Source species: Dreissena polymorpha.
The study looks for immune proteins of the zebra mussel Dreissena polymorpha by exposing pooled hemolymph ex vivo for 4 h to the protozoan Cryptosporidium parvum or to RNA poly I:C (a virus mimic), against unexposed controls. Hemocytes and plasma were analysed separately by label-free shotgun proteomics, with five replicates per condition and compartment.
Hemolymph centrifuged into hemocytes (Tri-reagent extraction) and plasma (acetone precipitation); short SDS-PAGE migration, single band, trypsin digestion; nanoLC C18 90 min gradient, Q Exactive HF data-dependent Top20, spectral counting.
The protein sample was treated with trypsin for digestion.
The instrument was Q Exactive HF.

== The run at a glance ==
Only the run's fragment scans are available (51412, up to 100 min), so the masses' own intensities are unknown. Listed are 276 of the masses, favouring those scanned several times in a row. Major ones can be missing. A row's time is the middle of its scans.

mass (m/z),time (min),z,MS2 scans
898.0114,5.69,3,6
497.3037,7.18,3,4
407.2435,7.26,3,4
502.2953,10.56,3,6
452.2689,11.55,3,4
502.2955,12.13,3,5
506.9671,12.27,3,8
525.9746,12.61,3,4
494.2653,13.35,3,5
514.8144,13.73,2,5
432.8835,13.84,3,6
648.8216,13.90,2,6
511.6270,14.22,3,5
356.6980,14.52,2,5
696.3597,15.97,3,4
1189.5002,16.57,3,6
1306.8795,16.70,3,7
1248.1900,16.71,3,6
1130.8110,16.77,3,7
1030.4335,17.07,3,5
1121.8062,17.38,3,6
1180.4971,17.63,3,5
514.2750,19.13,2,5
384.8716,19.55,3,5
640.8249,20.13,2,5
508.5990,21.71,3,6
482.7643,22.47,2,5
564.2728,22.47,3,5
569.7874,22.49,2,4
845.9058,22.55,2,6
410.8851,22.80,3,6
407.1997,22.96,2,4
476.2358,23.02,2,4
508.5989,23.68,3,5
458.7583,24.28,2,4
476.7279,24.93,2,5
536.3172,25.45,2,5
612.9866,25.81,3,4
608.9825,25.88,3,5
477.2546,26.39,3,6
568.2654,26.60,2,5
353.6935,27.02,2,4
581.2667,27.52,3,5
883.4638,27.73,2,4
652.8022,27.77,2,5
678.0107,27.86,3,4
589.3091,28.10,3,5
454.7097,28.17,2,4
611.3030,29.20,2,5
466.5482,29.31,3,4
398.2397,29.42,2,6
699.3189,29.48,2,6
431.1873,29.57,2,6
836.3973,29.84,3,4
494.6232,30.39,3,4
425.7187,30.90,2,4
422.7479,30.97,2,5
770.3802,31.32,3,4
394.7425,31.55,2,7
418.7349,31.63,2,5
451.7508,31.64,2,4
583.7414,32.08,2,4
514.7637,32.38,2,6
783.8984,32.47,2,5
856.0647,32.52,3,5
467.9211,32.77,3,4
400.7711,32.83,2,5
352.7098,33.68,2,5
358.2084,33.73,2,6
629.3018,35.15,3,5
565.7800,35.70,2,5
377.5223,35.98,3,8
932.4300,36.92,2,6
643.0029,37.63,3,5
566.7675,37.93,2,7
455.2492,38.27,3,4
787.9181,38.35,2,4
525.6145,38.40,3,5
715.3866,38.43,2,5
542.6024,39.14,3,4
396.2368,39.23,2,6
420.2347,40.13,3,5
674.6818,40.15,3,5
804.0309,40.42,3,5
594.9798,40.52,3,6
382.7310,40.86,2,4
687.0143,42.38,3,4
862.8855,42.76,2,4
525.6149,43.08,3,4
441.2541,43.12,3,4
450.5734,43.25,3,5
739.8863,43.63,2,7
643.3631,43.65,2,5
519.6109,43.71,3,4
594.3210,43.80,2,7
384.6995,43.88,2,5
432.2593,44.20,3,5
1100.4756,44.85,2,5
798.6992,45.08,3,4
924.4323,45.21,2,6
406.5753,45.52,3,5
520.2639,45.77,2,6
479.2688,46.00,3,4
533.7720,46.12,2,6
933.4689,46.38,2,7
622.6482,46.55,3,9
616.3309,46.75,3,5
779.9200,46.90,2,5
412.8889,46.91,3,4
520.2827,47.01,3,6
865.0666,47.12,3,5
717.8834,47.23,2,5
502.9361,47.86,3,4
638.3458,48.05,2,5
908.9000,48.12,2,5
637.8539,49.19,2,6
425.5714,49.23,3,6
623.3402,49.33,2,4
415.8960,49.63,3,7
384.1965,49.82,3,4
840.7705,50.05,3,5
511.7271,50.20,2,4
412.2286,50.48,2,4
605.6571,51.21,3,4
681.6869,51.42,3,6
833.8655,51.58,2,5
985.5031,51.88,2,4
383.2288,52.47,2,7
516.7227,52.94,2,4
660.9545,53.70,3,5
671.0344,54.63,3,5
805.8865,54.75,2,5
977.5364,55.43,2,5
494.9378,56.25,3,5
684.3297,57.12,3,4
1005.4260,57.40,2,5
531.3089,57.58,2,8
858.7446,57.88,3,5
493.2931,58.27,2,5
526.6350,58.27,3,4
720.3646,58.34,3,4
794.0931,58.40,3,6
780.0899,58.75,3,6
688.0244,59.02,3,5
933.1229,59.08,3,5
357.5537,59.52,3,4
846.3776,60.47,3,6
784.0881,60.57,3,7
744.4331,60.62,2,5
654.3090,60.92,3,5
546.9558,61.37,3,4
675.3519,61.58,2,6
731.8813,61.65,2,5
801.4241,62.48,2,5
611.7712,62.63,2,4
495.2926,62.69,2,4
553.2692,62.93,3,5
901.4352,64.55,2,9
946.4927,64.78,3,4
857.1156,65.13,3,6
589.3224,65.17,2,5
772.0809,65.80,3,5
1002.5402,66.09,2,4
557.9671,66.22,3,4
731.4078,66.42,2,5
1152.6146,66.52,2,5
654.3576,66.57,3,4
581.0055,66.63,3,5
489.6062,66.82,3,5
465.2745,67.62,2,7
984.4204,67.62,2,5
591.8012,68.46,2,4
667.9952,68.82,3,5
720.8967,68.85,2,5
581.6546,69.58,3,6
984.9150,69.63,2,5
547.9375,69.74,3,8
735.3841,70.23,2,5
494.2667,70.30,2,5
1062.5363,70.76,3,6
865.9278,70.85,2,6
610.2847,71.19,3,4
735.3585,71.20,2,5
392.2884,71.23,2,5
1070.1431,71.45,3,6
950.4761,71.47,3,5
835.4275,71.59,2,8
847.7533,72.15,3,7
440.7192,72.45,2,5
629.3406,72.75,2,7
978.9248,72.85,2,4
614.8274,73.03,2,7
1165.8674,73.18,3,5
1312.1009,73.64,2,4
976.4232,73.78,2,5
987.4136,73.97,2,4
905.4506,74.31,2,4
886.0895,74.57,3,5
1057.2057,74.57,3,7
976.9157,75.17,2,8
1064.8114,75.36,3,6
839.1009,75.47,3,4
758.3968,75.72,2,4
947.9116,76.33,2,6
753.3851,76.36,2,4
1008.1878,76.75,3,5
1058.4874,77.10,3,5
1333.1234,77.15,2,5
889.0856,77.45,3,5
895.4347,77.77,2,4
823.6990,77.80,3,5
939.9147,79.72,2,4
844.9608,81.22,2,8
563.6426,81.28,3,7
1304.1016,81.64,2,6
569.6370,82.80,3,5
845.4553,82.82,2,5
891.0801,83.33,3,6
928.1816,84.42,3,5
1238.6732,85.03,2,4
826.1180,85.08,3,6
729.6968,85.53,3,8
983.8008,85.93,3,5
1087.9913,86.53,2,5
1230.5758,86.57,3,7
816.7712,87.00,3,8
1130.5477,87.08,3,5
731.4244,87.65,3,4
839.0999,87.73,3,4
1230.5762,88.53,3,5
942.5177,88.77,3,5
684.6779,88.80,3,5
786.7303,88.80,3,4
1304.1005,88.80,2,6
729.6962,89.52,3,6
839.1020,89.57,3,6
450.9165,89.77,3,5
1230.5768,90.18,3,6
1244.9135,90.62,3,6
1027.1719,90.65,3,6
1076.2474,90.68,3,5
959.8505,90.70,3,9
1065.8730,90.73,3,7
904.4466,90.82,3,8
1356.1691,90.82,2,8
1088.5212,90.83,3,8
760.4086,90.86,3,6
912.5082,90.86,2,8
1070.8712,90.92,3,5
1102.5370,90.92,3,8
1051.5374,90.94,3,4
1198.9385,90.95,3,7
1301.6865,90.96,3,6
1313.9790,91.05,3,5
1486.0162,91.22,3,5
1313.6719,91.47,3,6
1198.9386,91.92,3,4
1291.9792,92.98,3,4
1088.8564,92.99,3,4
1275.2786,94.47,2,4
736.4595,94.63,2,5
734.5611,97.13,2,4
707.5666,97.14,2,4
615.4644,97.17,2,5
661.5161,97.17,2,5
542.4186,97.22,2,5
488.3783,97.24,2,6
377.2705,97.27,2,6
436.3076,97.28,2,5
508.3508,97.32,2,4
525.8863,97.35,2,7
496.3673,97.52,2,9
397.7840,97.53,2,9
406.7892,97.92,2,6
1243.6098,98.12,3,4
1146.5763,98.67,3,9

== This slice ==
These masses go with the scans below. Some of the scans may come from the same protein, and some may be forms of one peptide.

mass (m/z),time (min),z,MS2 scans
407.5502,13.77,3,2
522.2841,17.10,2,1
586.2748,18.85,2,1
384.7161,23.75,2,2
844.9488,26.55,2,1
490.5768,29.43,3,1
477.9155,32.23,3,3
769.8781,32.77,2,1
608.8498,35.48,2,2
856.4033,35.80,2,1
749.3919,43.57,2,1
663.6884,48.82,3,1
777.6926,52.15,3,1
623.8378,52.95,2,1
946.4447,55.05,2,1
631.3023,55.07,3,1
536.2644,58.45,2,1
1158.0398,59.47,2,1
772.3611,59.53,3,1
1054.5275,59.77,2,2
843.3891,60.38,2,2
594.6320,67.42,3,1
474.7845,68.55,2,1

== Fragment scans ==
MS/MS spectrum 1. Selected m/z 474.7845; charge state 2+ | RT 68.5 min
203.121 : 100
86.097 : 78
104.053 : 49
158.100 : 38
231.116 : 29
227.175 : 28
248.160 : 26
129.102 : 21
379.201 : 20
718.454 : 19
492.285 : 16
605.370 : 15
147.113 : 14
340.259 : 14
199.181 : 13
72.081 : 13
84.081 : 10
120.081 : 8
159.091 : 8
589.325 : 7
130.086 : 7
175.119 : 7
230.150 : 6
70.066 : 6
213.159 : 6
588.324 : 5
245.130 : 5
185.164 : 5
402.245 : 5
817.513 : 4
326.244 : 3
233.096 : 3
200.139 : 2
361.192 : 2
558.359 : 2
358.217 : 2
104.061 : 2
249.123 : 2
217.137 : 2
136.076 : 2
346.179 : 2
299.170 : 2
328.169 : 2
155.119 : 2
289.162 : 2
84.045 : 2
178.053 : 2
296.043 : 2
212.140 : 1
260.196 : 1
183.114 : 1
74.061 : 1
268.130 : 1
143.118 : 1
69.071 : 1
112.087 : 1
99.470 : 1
Annotation: none made
First choice: unknown

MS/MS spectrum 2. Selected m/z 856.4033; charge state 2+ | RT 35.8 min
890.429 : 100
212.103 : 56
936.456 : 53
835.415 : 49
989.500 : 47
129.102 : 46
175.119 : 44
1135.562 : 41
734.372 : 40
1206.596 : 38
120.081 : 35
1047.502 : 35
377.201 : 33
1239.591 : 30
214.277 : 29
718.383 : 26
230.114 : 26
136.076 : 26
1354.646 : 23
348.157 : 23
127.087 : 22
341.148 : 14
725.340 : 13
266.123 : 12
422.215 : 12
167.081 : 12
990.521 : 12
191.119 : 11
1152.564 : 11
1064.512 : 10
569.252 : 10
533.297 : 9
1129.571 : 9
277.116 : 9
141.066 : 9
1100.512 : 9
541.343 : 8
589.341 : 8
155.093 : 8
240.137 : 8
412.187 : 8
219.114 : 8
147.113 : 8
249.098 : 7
Annotation:
  120.08 imm. F
  129.10 y1-H2O
  141.07 b2-H2O
  147.11 y1
  191.12 internal AF-CO
  212.10 b3-H2O
  219.11 internal AF
  230.11 b3
  348.16 internal AFE
  377.20 y3
  533.30 y5
  734.37 y8
  835.42 y9
  936.46 y10
  1047.50 y11-NH3
  1064.51 y11
  1135.56 y12
  1206.60 y13
First choice: GTAFEAAQTTGGSGVTEK (confidence 90%)

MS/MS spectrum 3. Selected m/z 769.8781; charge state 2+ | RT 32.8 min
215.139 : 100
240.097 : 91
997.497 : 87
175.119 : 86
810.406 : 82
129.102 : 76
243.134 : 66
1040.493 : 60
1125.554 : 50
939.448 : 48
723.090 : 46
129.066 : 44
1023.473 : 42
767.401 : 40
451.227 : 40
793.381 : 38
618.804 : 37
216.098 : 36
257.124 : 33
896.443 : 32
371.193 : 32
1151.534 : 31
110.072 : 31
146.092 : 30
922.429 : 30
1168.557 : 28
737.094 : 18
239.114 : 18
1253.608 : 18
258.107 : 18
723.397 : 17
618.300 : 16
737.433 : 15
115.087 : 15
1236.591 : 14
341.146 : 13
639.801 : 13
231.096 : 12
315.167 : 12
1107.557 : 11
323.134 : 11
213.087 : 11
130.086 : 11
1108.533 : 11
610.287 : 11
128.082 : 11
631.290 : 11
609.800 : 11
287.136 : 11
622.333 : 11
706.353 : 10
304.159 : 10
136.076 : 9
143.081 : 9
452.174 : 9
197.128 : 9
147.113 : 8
Annotation:
  175.12 y1
  213.09 internal TE-H2O
  215.14 a2
  231.10 internal TE
  240.10 internal EQ-H2O
  243.13 b2
  257.12 internal QQ
  258.11 internal EQ
  287.14 y2-NH3
  304.16 y2
  371.19 b3
  451.23 y3
  618.30 b10^2+
  622.33 y4
  639.80 y10-H2O^2+
  706.35 y5-NH3
  793.38 y6-NH3
  810.41 y6
  922.43 y7-NH3
  939.45 y7
  1023.47 y8-NH3
  1040.49 y8
  1151.53 y9-NH3
  1168.56 y9
First choice: IEQQTESTK[Carbamyl]FER (confidence 90%)

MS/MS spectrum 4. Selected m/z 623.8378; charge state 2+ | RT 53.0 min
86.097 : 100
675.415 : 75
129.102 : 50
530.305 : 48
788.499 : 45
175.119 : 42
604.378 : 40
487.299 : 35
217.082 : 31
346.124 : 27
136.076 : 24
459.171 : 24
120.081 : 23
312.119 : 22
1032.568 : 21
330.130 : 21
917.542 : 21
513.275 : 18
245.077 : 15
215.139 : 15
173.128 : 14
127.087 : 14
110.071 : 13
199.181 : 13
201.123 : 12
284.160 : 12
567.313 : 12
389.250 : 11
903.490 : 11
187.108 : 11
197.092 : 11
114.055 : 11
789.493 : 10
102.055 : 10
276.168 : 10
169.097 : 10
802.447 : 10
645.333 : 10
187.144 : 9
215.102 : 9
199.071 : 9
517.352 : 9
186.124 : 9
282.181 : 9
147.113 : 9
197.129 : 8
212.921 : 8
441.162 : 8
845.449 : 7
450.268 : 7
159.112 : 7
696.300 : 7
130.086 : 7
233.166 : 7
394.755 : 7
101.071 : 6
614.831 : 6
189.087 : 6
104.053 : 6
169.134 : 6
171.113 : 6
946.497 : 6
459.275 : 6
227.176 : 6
Annotation:
  86.10 imm. L/I
  102.06 imm. E
  114.06 b1
  175.12 y1
  187.11 a2
  187.14 internal LT-CO
  189.09 internal TD-CO
  197.09 b2-H2O
  197.13 internal LT-H2O
  199.07 internal TD-H2O
  215.10 b2
  215.14 internal LT
  217.08 internal TD
  245.08 internal DE
  276.17 y2
  312.12 b3-H2O
  330.13 b3
  346.12 internal TDE
  389.25 y3
  394.76 y7^2+
  441.16 b4-H2O
  450.27 y8-H2O^2+
  459.17 b4
  459.28 y8^2+
  567.31 y10^2+
  604.38 y5
  614.83 prec-H2O^2+
  675.42 y6
  788.50 y7
  917.54 y8
  1032.57 y9
First choice: [Acetyl]-ATDELASKLTR (confidence 99%)

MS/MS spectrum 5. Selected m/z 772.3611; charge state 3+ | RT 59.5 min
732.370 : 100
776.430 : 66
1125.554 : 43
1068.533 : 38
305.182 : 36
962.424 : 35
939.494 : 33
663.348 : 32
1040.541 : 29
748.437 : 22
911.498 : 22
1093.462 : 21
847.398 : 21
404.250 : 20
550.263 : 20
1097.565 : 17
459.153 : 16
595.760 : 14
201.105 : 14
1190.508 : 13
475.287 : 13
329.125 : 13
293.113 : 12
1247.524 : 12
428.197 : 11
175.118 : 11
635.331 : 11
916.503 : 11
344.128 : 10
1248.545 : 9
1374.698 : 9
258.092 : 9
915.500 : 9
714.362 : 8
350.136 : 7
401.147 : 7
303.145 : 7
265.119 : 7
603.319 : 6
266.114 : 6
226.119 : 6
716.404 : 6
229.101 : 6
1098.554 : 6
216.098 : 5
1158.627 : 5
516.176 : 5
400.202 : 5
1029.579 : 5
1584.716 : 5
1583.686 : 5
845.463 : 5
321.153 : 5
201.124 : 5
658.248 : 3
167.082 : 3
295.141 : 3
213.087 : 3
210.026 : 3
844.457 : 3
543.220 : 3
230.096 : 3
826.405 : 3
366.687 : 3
Annotation:
  201.11 internal PM-CO
  213.09 internal DP
  229.10 internal PM
  230.10 internal PC[Carbamidomethyl]-CO
  258.09 internal PC[Carbamidomethyl]
  265.12 internal YE-CO
  293.11 internal YE
  303.15 b2-NH3
  305.18 y3
  329.13 internal PC[Carbamidomethyl]A
  344.13 internal PMD
  350.14 internal YEG
  366.69 y7^2+
  401.15 internal GPMD
  404.25 y4
  428.20 internal PC[Carbamidomethyl]AV
  459.15 internal PMDD
  475.29 y5
  550.26 b4
  595.76 y11^2+
  663.35 b5
  714.36 y7-H2O
  732.37 y7
  748.44 a6
  776.43 b6
  847.40 y8
  911.50 a7
  939.49 b7
  962.42 y9
  1040.54 a8
  1068.53 b8
  1093.46 y10
  1097.57 a9
  1125.55 b9
  1190.51 y11
  1247.52 y12
  1583.69 b13
First choice: YRTELLYEGPMDDPC[Carbamidomethyl]AVGTK (confidence 99%)

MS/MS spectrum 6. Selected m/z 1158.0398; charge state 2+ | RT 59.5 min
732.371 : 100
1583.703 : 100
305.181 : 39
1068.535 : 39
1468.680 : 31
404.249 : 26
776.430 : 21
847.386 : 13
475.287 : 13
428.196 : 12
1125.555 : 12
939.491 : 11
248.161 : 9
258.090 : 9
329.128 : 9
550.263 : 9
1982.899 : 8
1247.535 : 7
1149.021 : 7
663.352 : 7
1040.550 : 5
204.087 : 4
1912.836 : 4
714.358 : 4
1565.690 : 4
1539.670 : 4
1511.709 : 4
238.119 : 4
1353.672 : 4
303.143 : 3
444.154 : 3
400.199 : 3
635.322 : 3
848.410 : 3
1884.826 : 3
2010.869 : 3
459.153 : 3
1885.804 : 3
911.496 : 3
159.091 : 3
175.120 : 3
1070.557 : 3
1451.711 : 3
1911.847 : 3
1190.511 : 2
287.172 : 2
Same neutral mass as scan 5, at another charge and at about the same time. Recurring here: that scan's b13, y3, y4, y5, y7, y8, y11 and y12.
Annotation:
  248.16 y2
  258.09 internal PC[Carbamidomethyl]
  287.17 y3-H2O
  303.14 b2-NH3
  305.18 y3
  329.13 internal PC[Carbamidomethyl]A
  404.25 y4
  428.20 internal PC[Carbamidomethyl]AV
  444.15 internal DPC[Carbamidomethyl]A
  459.15 internal PMDD
  475.29 y5
  550.26 b4
  635.32 y6
  663.35 b5
  714.36 y7-H2O
  732.37 y7
  776.43 b6
  847.39 y8
  911.50 a7
  939.49 b7
  1068.54 b8
  1125.56 b9
  1149.02 prec-H2O^2+
  1190.51 y11
  1247.54 y12
  1468.68 b12
  1565.69 b13-H2O
  1583.70 b13
  1911.85 b16
  1912.84 b16 isotope
  1982.90 a17
  2010.87 b17
First choice: YRTELLYEGPMDDPC[Carbamidomethyl]AVGTK (confidence 99%)

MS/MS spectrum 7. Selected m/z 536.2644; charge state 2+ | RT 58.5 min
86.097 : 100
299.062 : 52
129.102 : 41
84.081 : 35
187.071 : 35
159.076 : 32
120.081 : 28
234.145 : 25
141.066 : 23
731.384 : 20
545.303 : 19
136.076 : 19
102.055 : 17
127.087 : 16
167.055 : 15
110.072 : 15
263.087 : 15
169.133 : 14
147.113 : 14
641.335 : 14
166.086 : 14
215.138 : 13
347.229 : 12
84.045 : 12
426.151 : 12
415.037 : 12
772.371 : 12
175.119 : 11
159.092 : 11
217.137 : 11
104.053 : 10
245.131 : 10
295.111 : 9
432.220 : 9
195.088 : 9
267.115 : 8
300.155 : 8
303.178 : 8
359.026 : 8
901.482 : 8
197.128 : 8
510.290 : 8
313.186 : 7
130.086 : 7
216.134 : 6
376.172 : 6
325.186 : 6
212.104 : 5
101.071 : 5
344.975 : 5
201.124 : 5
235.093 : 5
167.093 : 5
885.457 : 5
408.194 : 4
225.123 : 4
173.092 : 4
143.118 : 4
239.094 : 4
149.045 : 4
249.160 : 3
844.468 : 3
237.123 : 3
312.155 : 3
Annotation:
  84.05 imm. E-H2O
  84.08 imm. K-NH3
  86.10 imm. L/I
  102.06 imm. E
  104.05 imm. M
  129.10 y1-H2O
  130.09 y1-NH3
  136.08 imm. Y
  147.11 y1
  159.08 a2
  187.07 b2
  216.13 y2-H2O
  234.15 y2
  300.16 b3
  347.23 y3
  376.17 internal LMM
  408.19 internal MYI
  426.15 internal MMY
  510.29 y4
  641.34 y5
  772.37 y6
  885.46 y7
First choice: GELMMYISK (confidence 99%)

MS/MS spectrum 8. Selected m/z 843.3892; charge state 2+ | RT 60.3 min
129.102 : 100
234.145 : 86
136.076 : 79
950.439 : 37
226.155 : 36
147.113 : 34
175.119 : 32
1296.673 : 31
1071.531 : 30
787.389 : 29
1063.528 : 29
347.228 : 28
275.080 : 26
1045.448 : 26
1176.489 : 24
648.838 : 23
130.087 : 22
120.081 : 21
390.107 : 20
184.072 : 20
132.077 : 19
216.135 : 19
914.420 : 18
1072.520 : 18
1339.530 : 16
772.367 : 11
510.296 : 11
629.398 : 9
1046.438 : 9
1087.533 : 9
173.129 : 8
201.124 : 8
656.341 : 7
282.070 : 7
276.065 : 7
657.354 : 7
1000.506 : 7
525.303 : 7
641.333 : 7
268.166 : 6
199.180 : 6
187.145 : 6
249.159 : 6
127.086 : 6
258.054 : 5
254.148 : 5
Relative to scan 7, the neutral mass is about 614.25 Da heavier. Recurring here: that scan's y1, y2, y3, y4, y5 and y6. Shifted by that mass: scan 7's b3 to 914.42 (b8 here).
Annotation:
  129.10 y1-H2O
  130.09 y1-NH3
  136.08 imm. Y
  147.11 y1
  173.13 internal IS-CO
  201.12 internal IS
  216.14 y2-H2O
  226.16 internal PK
  234.15 y2
  258.05 b2-NH3
  275.08 b2
  276.07 internal C[Carbamidomethyl]D
  347.23 y3
  390.11 b3
  510.30 y4
  525.30 internal PKGEL
  641.33 y5
  648.84 y11^2+
  656.34 internal PKGELM
  772.37 y6
  914.42 b8
  1045.45 b9
  1071.53 y9
  1176.49 b10
  1296.67 y11
  1339.53 b11
First choice: NC[Carbamidomethyl]DPKGELMMYISK (confidence 99%)

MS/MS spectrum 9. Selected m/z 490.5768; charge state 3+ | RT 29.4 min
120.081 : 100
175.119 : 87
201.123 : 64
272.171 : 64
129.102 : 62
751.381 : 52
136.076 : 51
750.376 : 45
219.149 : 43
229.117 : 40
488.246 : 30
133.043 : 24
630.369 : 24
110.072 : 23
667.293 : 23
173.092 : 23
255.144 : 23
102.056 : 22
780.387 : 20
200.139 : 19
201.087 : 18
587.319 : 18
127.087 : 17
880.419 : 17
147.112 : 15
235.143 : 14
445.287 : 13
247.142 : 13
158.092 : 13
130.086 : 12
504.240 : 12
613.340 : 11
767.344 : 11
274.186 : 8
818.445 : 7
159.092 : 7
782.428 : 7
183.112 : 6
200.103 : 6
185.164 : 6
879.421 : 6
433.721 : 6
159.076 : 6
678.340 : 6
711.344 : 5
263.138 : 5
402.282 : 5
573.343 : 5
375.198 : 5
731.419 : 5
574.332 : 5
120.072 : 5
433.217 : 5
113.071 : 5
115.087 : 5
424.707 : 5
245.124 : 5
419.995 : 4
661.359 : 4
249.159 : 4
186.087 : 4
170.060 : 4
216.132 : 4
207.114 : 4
Annotation:
  120.08 imm. F
  133.04 imm. C(cam)
  158.09 y1-NH3
  175.12 y1
  219.15 a2
  247.14 b2
  274.19 y2
  445.29 y3
  573.34 y4
  613.34 y5-NH3
  630.37 y5
  731.42 y6
  818.45 y7
First choice: VFSGTC[Carbamidomethyl]STGQK[Carbamyl]VR (confidence 90%)

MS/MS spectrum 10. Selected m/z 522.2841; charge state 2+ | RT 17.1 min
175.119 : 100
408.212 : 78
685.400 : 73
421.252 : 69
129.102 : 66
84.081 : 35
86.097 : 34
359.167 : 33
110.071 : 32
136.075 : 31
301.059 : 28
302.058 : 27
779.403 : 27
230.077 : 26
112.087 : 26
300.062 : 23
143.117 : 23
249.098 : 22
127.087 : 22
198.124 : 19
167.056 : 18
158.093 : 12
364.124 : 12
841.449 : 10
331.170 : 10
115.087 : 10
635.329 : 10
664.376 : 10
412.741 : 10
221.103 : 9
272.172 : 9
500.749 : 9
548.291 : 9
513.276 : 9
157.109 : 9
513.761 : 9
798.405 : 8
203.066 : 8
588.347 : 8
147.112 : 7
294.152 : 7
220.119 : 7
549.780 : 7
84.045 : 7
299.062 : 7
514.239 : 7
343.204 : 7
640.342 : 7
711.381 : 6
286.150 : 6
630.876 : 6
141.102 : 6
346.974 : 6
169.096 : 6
Annotation:
  86.10 imm. L/I
  112.09 imm. R-NH3
  157.11 y1-H2O
  158.09 y1-NH3
  175.12 y1
  203.07 b2
  331.17 a3
  343.20 y7^2+
  359.17 b3
  412.74 y8-NH3^2+
  421.25 y8^2+
  513.28 prec-H2O^2+
  588.35 y6
  640.34 b6
  685.40 y7
  711.38 b7
  798.41 b8
First choice: SDRPALASAR (confidence 99%)

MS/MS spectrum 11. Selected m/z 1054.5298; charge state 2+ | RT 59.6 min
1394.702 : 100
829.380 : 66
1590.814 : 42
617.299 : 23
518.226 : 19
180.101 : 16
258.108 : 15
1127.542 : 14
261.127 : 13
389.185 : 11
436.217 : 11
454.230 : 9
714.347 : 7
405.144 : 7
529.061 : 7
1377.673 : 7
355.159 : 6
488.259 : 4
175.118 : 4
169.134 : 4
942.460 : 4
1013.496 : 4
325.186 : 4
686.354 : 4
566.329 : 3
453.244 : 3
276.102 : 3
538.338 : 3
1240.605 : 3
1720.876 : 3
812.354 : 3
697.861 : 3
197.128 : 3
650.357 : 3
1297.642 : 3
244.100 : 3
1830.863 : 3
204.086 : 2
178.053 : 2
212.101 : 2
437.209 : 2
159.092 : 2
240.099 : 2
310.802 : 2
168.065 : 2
Annotation:
  175.12 y1
  197.13 b2-CH4SO
  240.10 internal QE-H2O
  258.11 internal QE
  261.13 b2
  276.10 internal M[Oxidation]Q
  325.19 b3-CH4SO
  355.16 internal QEP
  389.19 b3
  405.14 internal M[Oxidation]QE
  453.24 internal PGINA
  454.23 b4-CH4SO
  488.26 y4
  518.23 b4
  566.33 internal PGINAI
  617.30 y5
  686.35 a6
  697.86 y13^2+
  714.35 b6
  812.35 y7-NH3
  829.38 y7
  942.46 y8
  1013.50 y9
  1127.54 y10
  1297.64 y12
  1377.67 y13-NH3
  1394.70 y13
  1590.81 y15
First choice: LM[Oxidation]QEPVPGINAIPDEQNAR (confidence 99%)

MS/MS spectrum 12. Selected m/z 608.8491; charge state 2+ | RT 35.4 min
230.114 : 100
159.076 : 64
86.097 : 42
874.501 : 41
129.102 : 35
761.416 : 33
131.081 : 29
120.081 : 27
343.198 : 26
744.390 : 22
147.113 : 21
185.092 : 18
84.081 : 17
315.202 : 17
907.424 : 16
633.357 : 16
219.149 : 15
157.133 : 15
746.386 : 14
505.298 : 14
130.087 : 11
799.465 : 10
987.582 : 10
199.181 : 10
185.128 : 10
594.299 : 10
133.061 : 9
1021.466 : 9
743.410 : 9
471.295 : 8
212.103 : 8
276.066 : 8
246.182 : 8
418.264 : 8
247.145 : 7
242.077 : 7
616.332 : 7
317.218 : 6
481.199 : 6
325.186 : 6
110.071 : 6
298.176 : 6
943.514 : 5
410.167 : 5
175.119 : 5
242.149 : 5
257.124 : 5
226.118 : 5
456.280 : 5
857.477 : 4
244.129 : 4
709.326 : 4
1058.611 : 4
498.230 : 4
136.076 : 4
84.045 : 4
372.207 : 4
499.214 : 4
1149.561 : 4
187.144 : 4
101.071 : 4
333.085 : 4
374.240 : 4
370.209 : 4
Annotation:
  84.05 imm. Q-NH3
  84.08 imm. K-NH3
  86.10 imm. L/I
  101.07 imm. Q
  129.10 y1-H2O
  130.09 y1-NH3
  131.08 a2
  147.11 y1
  157.13 internal AL-CO
  159.08 b2
  185.13 internal AL
  212.10 b3-H2O
  230.11 b3
  242.15 internal IQ
  246.18 y2
  257.12 internal QQ
  315.20 a4
  317.22 y3
  325.19 b4-H2O
  343.20 b4
  370.21 internal IQQ
  372.21 y7-H2O^2+
  418.26 y4
  456.28 b5
  505.30 y5
  616.33 y6-NH3
  633.36 y6
  743.41 y7-H2O
  744.39 y7-NH3
  761.42 y7
  857.48 y8-NH3
  874.50 y8
  987.58 y9
  1058.61 y10
First choice: SAALIQQSTAVK (confidence 99%)

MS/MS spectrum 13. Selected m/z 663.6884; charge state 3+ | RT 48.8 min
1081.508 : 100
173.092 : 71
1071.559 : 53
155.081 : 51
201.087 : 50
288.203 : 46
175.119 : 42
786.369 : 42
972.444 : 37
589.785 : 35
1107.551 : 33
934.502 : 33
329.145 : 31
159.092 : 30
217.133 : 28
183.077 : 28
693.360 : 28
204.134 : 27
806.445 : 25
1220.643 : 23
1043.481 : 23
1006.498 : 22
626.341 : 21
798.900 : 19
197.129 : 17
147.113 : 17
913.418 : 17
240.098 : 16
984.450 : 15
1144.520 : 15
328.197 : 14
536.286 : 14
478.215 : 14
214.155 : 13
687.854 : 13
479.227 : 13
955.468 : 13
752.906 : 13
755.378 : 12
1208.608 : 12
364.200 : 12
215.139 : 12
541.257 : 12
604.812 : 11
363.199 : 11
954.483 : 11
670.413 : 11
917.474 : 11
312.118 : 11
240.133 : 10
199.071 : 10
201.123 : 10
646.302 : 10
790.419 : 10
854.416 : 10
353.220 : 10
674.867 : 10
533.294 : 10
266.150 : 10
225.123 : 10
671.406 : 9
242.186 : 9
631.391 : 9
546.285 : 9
Annotation: none made
First choice: unidentified

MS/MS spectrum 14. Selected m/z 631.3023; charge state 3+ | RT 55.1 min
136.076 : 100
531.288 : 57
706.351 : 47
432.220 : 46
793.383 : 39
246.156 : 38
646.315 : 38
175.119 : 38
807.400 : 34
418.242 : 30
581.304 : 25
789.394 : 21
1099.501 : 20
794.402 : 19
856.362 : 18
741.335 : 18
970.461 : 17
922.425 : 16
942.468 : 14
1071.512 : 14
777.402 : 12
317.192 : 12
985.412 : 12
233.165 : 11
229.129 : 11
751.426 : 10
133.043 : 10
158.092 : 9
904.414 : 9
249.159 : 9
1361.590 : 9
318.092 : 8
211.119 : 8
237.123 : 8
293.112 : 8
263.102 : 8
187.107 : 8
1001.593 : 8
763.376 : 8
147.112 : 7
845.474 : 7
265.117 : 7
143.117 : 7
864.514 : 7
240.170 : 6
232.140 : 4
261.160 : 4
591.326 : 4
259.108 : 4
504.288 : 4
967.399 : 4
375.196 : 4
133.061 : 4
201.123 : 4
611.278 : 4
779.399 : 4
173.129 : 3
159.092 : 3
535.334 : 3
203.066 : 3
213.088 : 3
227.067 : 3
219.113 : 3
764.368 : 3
Annotation:
  136.08 imm. Y
  158.09 y1-NH3
  173.13 internal LS-CO
  175.12 y1
  201.12 internal LS
  203.07 internal SD
  211.12 b2-NH3
  229.13 y2-NH3
  237.12 internal TY-CO
  246.16 y2
  263.10 internal FD
  265.12 internal TY
  293.11 internal YE
  375.20 y3
  432.22 y4
  504.29 b4
  531.29 y5
  591.33 b5
  646.32 y6
  706.35 b6
  779.40 a7
  789.39 b7-H2O
  793.38 y7
  807.40 b7
  904.41 y8-H2O
  922.43 y8
  942.47 a8
  970.46 b8
  1071.51 a9
  1099.50 b9
  1361.59 b11
First choice: ARYLSDTYEFDVGEAR (confidence 99%)

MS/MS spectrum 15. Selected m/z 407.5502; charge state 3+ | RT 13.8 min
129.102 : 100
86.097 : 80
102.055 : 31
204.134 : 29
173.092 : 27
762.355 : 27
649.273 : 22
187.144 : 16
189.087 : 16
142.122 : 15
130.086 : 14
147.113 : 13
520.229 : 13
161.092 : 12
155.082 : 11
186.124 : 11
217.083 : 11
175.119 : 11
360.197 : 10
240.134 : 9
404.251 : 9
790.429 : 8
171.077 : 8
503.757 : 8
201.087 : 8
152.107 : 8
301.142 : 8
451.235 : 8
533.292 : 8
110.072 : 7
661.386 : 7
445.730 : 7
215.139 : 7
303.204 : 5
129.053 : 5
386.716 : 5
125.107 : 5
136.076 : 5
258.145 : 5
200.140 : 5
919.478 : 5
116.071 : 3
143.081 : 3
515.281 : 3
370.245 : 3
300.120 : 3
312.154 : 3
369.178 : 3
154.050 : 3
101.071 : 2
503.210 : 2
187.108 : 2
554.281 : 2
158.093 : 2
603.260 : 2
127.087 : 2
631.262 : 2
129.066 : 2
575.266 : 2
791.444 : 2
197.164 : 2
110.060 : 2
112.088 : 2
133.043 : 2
Annotation:
  86.10 imm. L/I
  102.06 imm. E
  129.10 y1-H2O
  130.09 y1-NH3
  147.11 y1
  152.11 y3^2+
  186.12 y2-H2O
  187.11 y2-NH3
  187.14 a2
  204.13 y2
  215.14 b2
  258.15 y5-H2O^2+
  303.20 y3
  386.72 y7-H2O^2+
  404.25 y4
  451.24 y8-H2O^2+
  503.76 y9^2+
  515.28 y5-H2O
  533.29 y5
  554.28 y10^2+
  661.39 y6
  790.43 y7
  919.48 y8
First choice: LTSEEKETVGK (confidence 99%)
Likely also present: AEGAKLEC[Carbamidomethyl]GGAR [z=3] - y1 175.12, b2 201.09, y4 360.20, y5 520.23, y6 649.27, y7 762.36

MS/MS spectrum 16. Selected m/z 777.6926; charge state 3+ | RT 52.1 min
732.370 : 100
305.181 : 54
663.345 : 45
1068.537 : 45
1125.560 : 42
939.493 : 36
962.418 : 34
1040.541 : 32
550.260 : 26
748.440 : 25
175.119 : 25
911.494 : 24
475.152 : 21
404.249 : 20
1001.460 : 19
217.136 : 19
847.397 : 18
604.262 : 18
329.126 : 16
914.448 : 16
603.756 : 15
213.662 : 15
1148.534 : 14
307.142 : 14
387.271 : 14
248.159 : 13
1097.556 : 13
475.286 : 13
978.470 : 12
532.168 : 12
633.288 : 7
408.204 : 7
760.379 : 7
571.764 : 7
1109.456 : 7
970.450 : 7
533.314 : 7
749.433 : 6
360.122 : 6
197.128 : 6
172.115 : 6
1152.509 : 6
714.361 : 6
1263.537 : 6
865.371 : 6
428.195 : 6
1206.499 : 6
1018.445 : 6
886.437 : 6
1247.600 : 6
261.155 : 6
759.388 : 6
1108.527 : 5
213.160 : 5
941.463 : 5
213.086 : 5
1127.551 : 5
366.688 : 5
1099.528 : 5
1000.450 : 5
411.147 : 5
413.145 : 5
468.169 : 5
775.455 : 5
Compared with scan 6, the neutral mass is about 15.99 Da heavier. Recurring here: that scan's b8, b9, y2, y3, y4, y5, y7 and y8. Moved by the same mass: scan 6's y11 to 1206.50, y12 to 1263.54.
Annotation:
  213.09 internal DP
  248.16 y2
  305.18 y3
  329.13 internal PC[Carbamidomethyl]A
  360.12 internal PM[Oxidation]D
  366.69 y7^2+
  404.25 y4
  428.20 internal PC[Carbamidomethyl]AV
  475.29 y5
  550.26 b4
  571.76 y11-CH4SO^2+
  603.76 y11^2+
  604.26 y11^2+ isotope
  663.35 b5
  714.36 y7-H2O
  732.37 y7
  847.40 y8
  911.49 a7
  939.49 b7
  962.42 y9
  1040.54 a8
  1068.54 b8
  1097.56 a9
  1108.53 b9-NH3
  1109.46 y10
  1125.56 b9
  1206.50 y11
  1263.54 y12
First choice: YRTELLYEGPM[Oxidation]DDPC[Carbamidomethyl]AVGTK (confidence 99%)

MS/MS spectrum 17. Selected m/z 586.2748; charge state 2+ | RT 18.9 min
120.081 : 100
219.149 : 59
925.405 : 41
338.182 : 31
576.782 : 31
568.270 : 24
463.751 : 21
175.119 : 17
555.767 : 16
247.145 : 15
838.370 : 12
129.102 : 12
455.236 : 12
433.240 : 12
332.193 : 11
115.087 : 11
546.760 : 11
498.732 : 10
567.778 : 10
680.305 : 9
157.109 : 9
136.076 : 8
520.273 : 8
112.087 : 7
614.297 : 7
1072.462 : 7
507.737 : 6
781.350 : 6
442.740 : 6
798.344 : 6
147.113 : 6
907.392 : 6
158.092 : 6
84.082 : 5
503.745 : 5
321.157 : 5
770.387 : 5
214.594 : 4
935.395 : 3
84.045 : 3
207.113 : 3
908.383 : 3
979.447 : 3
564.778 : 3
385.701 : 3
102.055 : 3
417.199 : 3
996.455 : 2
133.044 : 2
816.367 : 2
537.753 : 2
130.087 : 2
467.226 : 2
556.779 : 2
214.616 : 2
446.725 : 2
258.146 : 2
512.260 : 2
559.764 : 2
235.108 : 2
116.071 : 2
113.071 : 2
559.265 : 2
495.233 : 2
Relative to scan 9, the neutral mass is about 298.17 Da lighter. Recurring here: that scan's b2. Shifted by that mass: that scan's y3 to 147.11 (y1 here), y5 to 332.19 (y3 here), y6 to 433.24 (y4 here), y7 to 520.27 (y5 here).
Annotation:
  84.05 imm. Q-NH3
  84.08 imm. K-NH3
  120.08 imm. F
  129.10 y1-H2O
  130.09 y1-NH3
  133.04 imm. C(cam)
  147.11 y1
  207.11 internal FS-CO
  219.15 a2
  235.11 internal FS
  247.15 b2
  258.15 y2-NH3
  332.19 y3
  433.24 y4
  520.27 y5
  680.31 y6
  781.35 y7
  838.37 y8
  907.39 y9-H2O
  908.38 y9-NH3
  925.41 y9
  1072.46 y10
First choice: VFSGTC[Carbamidomethyl]STGQK (confidence 99%)

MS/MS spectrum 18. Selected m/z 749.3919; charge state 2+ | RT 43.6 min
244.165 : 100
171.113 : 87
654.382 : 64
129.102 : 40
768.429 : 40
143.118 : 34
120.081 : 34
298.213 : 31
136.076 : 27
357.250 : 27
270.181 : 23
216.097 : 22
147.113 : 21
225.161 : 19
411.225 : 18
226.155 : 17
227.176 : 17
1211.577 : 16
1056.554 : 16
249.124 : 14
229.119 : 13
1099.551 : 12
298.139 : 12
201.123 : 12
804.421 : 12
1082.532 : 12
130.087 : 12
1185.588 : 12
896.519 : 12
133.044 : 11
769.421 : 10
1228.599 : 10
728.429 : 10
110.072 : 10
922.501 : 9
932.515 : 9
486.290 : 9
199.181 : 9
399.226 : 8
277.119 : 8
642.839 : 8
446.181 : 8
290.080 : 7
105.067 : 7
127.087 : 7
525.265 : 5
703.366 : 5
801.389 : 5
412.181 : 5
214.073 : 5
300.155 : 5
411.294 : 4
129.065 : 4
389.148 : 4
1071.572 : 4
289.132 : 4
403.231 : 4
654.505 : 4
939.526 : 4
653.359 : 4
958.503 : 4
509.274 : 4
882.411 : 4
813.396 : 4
Annotation:
  129.10 y1-H2O
  130.09 y1-NH3
  133.04 imm. C(cam)
  143.12 a2
  147.11 y1
  171.11 b2
  201.12 internal VE-CO
  226.16 y2-H2O
  229.12 internal VE
  244.17 y2
  270.18 b3
  290.08 internal EC[Carbamidomethyl]
  298.14 internal PAE
  300.16 internal AVE
  357.25 y3
  389.15 internal VEC[Carbamidomethyl]
  399.23 b4
  411.23 internal PAEL
  412.18 internal NPAE
  446.18 internal C[Carbamidomethyl]K[Carbamyl]N
  486.29 y4
  654.38 y6
  768.43 y7
  922.50 y8-NH3
  939.53 y8
  1082.53 y9-NH3
  1099.55 y9
  1211.58 y10-NH3
  1228.60 y10
First choice: VAVEC[Carbamidomethyl]K[Carbamyl]NPAELPK (confidence 90%)

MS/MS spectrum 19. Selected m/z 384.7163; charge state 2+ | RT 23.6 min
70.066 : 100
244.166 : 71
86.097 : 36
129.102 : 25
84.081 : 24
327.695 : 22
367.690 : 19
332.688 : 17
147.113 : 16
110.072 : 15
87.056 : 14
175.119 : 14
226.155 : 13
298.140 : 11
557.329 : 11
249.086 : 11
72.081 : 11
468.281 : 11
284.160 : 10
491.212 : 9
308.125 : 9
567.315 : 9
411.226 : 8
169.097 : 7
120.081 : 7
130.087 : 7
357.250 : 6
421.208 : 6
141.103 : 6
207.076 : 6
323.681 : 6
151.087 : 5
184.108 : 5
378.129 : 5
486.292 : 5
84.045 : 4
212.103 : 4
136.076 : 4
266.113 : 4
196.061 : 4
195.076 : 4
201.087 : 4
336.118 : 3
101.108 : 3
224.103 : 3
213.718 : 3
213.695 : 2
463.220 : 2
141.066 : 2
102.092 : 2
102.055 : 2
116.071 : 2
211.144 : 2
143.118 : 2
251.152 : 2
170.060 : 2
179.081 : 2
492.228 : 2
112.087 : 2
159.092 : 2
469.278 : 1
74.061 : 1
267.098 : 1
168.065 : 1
Against scan 18, this peptide measures about 729.35 Da lighter. Shared peaks include that scan's y1, y2, y3 and y4.
Annotation:
  70.07 imm. P
  84.05 imm. E-H2O
  84.08 imm. K-NH3
  86.10 imm. L/I
  87.06 a1
  101.11 imm. K
  102.06 imm. E
  129.10 y1-H2O
  130.09 y1-NH3
  141.10 internal PA-CO
  147.11 y1
  169.10 internal PA
  184.11 a2
  195.08 b2-NH3
  201.09 internal AE
  211.14 internal LP
  212.10 b2
  226.16 y2-H2O
  244.17 y2
  266.11 b3-NH3
  298.14 internal PAE
  327.70 y6^2+
  357.25 y3
  411.23 internal PAEL
  468.28 y4-H2O
  486.29 y4
  557.33 y5
First choice: NPAELPK (confidence 99%)

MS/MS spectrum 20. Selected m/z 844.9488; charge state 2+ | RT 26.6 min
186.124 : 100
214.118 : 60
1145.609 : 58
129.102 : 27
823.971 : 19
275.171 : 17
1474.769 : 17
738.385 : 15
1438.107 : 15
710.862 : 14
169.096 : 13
Annotation:
  129.10 y1-H2O
  186.12 a2
  214.12 b2
  275.17 y3
  1145.61 y11
  1474.77 y14
First choice: NVSEIDVDKEGVKGAK with an M+1 precursor (confidence 60%)

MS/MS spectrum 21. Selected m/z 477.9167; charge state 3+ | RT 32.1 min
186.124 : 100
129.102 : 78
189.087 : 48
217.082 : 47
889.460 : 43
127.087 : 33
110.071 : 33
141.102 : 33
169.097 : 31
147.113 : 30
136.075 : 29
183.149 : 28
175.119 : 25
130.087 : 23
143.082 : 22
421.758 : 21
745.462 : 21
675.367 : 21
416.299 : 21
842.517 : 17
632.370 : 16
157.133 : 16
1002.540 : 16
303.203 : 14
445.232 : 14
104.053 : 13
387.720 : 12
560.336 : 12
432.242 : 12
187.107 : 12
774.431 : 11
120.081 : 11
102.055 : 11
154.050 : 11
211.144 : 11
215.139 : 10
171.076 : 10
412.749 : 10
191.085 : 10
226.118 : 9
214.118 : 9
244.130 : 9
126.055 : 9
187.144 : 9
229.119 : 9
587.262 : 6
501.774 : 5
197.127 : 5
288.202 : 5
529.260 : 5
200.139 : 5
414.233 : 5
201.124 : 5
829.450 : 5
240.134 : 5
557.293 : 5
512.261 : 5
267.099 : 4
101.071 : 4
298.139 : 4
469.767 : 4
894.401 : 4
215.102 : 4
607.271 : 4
Annotation:
  102.06 imm. E
  129.10 y1-H2O
  130.09 y1-NH3
  147.11 y1
  186.12 a2
  214.12 b2
  303.20 y3
  387.72 y7^2+
  414.23 y4-H2O
  432.24 y4
  445.23 y8^2+
  501.77 y9^2+
  557.29 y10-H2O^2+
  560.34 y5
  675.37 y6
  774.43 y7
  889.46 y8
  1002.54 y9
First choice: NVSEIDVDKEGVK (confidence 99%)

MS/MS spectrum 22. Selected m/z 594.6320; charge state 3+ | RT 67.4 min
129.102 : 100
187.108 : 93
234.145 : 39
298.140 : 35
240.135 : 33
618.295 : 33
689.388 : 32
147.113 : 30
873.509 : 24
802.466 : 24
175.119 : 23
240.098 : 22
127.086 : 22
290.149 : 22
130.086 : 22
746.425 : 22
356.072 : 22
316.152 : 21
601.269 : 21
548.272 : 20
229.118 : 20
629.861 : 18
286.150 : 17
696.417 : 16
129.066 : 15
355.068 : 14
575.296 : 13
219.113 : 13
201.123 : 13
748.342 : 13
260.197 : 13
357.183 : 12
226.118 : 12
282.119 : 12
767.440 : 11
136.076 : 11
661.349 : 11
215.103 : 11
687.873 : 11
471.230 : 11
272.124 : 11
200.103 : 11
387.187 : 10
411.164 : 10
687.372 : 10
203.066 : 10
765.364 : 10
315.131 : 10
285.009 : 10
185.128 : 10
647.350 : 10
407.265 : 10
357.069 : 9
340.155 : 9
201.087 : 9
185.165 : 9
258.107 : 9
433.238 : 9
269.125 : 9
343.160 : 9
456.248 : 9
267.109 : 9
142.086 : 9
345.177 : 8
Annotation:
  234.15 y2
  269.13 b2-NH3
  286.15 b2
  345.18 y3-NH3
  357.18 b3
  433.24 y4
  471.23 b4
  548.27 y5
  601.27 b5-NH3
  618.30 b5
  661.35 y6
  748.34 b6-NH3
  765.36 b6
First choice: NK[Carbamyl]ANFFVEQIDAQKS (confidence 80%); else [Carbamyl]-NKANFFVEQIDAQKS (confidence 10%)
The fragments leave the site open.

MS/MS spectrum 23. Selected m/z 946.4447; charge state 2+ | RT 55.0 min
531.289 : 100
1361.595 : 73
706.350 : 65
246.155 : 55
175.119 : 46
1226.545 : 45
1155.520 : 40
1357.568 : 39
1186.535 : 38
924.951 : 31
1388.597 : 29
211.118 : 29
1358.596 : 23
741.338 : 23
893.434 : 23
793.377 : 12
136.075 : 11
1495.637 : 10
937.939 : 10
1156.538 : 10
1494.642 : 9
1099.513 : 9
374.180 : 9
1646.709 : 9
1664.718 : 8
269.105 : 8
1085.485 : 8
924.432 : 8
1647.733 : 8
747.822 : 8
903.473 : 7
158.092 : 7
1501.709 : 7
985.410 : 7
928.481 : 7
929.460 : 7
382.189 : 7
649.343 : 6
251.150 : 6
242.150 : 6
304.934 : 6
Same neutral mass as scan 14, in a different charge state and at about the same time. Recurring here: scan 14's b6, b9, b11, y1, y2, y5 and y7.
Annotation:
  136.08 imm. Y
  158.09 y1-NH3
  175.12 y1
  211.12 b2-NH3
  246.16 y2
  374.18 b3-NH3
  531.29 y5
  706.35 b6
  793.38 y7
  937.94 prec-NH3^2+
  1085.49 y9
  1099.51 b9
  1186.54 y10
  1361.60 b11
  1388.60 y12
  1646.71 b14
  1647.73 y14-NH3
  1664.72 y14
First choice: ARYLSDTYEFDVGEAR (confidence 99%)

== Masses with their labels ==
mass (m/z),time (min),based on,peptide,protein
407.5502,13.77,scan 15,LTSEEKETVGK,Tr-type G domain-containing protein (A0A9D4K7C8)
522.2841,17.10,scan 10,SDRPALASAR,Electron transfer flavoprotein alpha/beta-subunit N-terminal domain-containing protein (A0A9D4KCJ6)
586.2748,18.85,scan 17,VFSGTC[Carbamidomethyl]STGQK,Tr-type G domain-containing protein (A0A9D4K7C8)
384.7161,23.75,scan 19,NPAELPK,Tr-type G domain-containing protein (A0A9D4K7C8)
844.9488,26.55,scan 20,NVSEIDVDKEGVKGAK with an M+1 precursor (uncertain),"EF-hand domain-containing protein (A0A9D4GTP7), if the peptide is right"
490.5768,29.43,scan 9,VFSGTC[Carbamidomethyl]STGQK[Carbamyl]VR,Tr-type G domain-containing protein (A0A9D4K7C8)
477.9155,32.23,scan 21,NVSEIDVDKEGVK,EF-hand domain-containing protein (A0A9D4GTP7)
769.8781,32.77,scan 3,IEQQTESTK[Carbamyl]FER,EF-hand domain-containing protein (A0A9D4GTP7)
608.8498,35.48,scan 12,SAALIQQSTAVK,Large ribosomal subunit protein uL6 (A0A9D4LCF1)
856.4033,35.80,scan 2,GTAFEAAQTTGGSGVTEK,Electron transfer flavoprotein alpha/beta-subunit N-terminal domain-containing protein (A0A9D4KCJ6)
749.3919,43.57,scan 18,VAVEC[Carbamidomethyl]K[Carbamyl]NPAELPK,Tr-type G domain-containing protein (A0A9D4K7C8)
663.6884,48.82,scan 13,no label,-
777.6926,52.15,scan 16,YRTELLYEGPM[Oxidation]DDPC[Carbamidomethyl]AVGTK,Tr-type G domain-containing protein (A0A9D4K7C8)
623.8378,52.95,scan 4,[Acetyl]-ATDELASKLTR,EF-hand domain-containing protein (A0A9D4GTP7)
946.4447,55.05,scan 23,ARYLSDTYEFDVGEAR,Tr-type G domain-containing protein (A0A9D4K7C8)
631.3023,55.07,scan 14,ARYLSDTYEFDVGEAR,Tr-type G domain-containing protein (A0A9D4K7C8)
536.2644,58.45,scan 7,GELMMYISK,Tr-type G domain-containing protein (A0A9D4K7C8)
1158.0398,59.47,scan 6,YRTELLYEGPMDDPC[Carbamidomethyl]AVGTK,Tr-type G domain-containing protein (A0A9D4K7C8)
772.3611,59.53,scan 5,YRTELLYEGPMDDPC[Carbamidomethyl]AVGTK,Tr-type G domain-containing protein (A0A9D4K7C8)
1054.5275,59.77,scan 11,LM[Oxidation]QEPVPGINAIPDEQNAR,UBC core domain-containing protein (A0A9D4JQT1)
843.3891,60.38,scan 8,NC[Carbamidomethyl]DPKGELMMYISK,Tr-type G domain-containing protein (A0A9D4K7C8)
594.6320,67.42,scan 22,NK[Carbamyl]ANFFVEQIDAQKS (site uncertain),EF-hand domain-containing protein (A0A9D4GTP7)
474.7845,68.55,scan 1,no label,-

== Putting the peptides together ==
- Scans 2 and 10: 2 peptides of Electron transfer flavoprotein alpha/beta-subunit N-terminal domain-containing protein (DPMN_110418, A0A9D4KCJ6). These scans cover residues 182-199 and 220-229 of its 733 residues.
- Scans 3, 4, 21 and 22: 4 peptides of EF-hand domain-containing protein (DPMN_123039, A0A9D4GTP7). These scans cover residues 2-12, 129-141, 151-162 and 187-201 of its 201 residues. Scan 20 may belong here too.
- Scans 5, 6, 7, 8, 9, 14, 15, 16, 17, 18, 19 and 23: 9 peptides of Tr-type G domain-containing protein (DPMN_107685, A0A9D4K7C8). These scans cover residues 317-327, 361-394, 410-422, 501-513 and 626-641 of its 689 residues.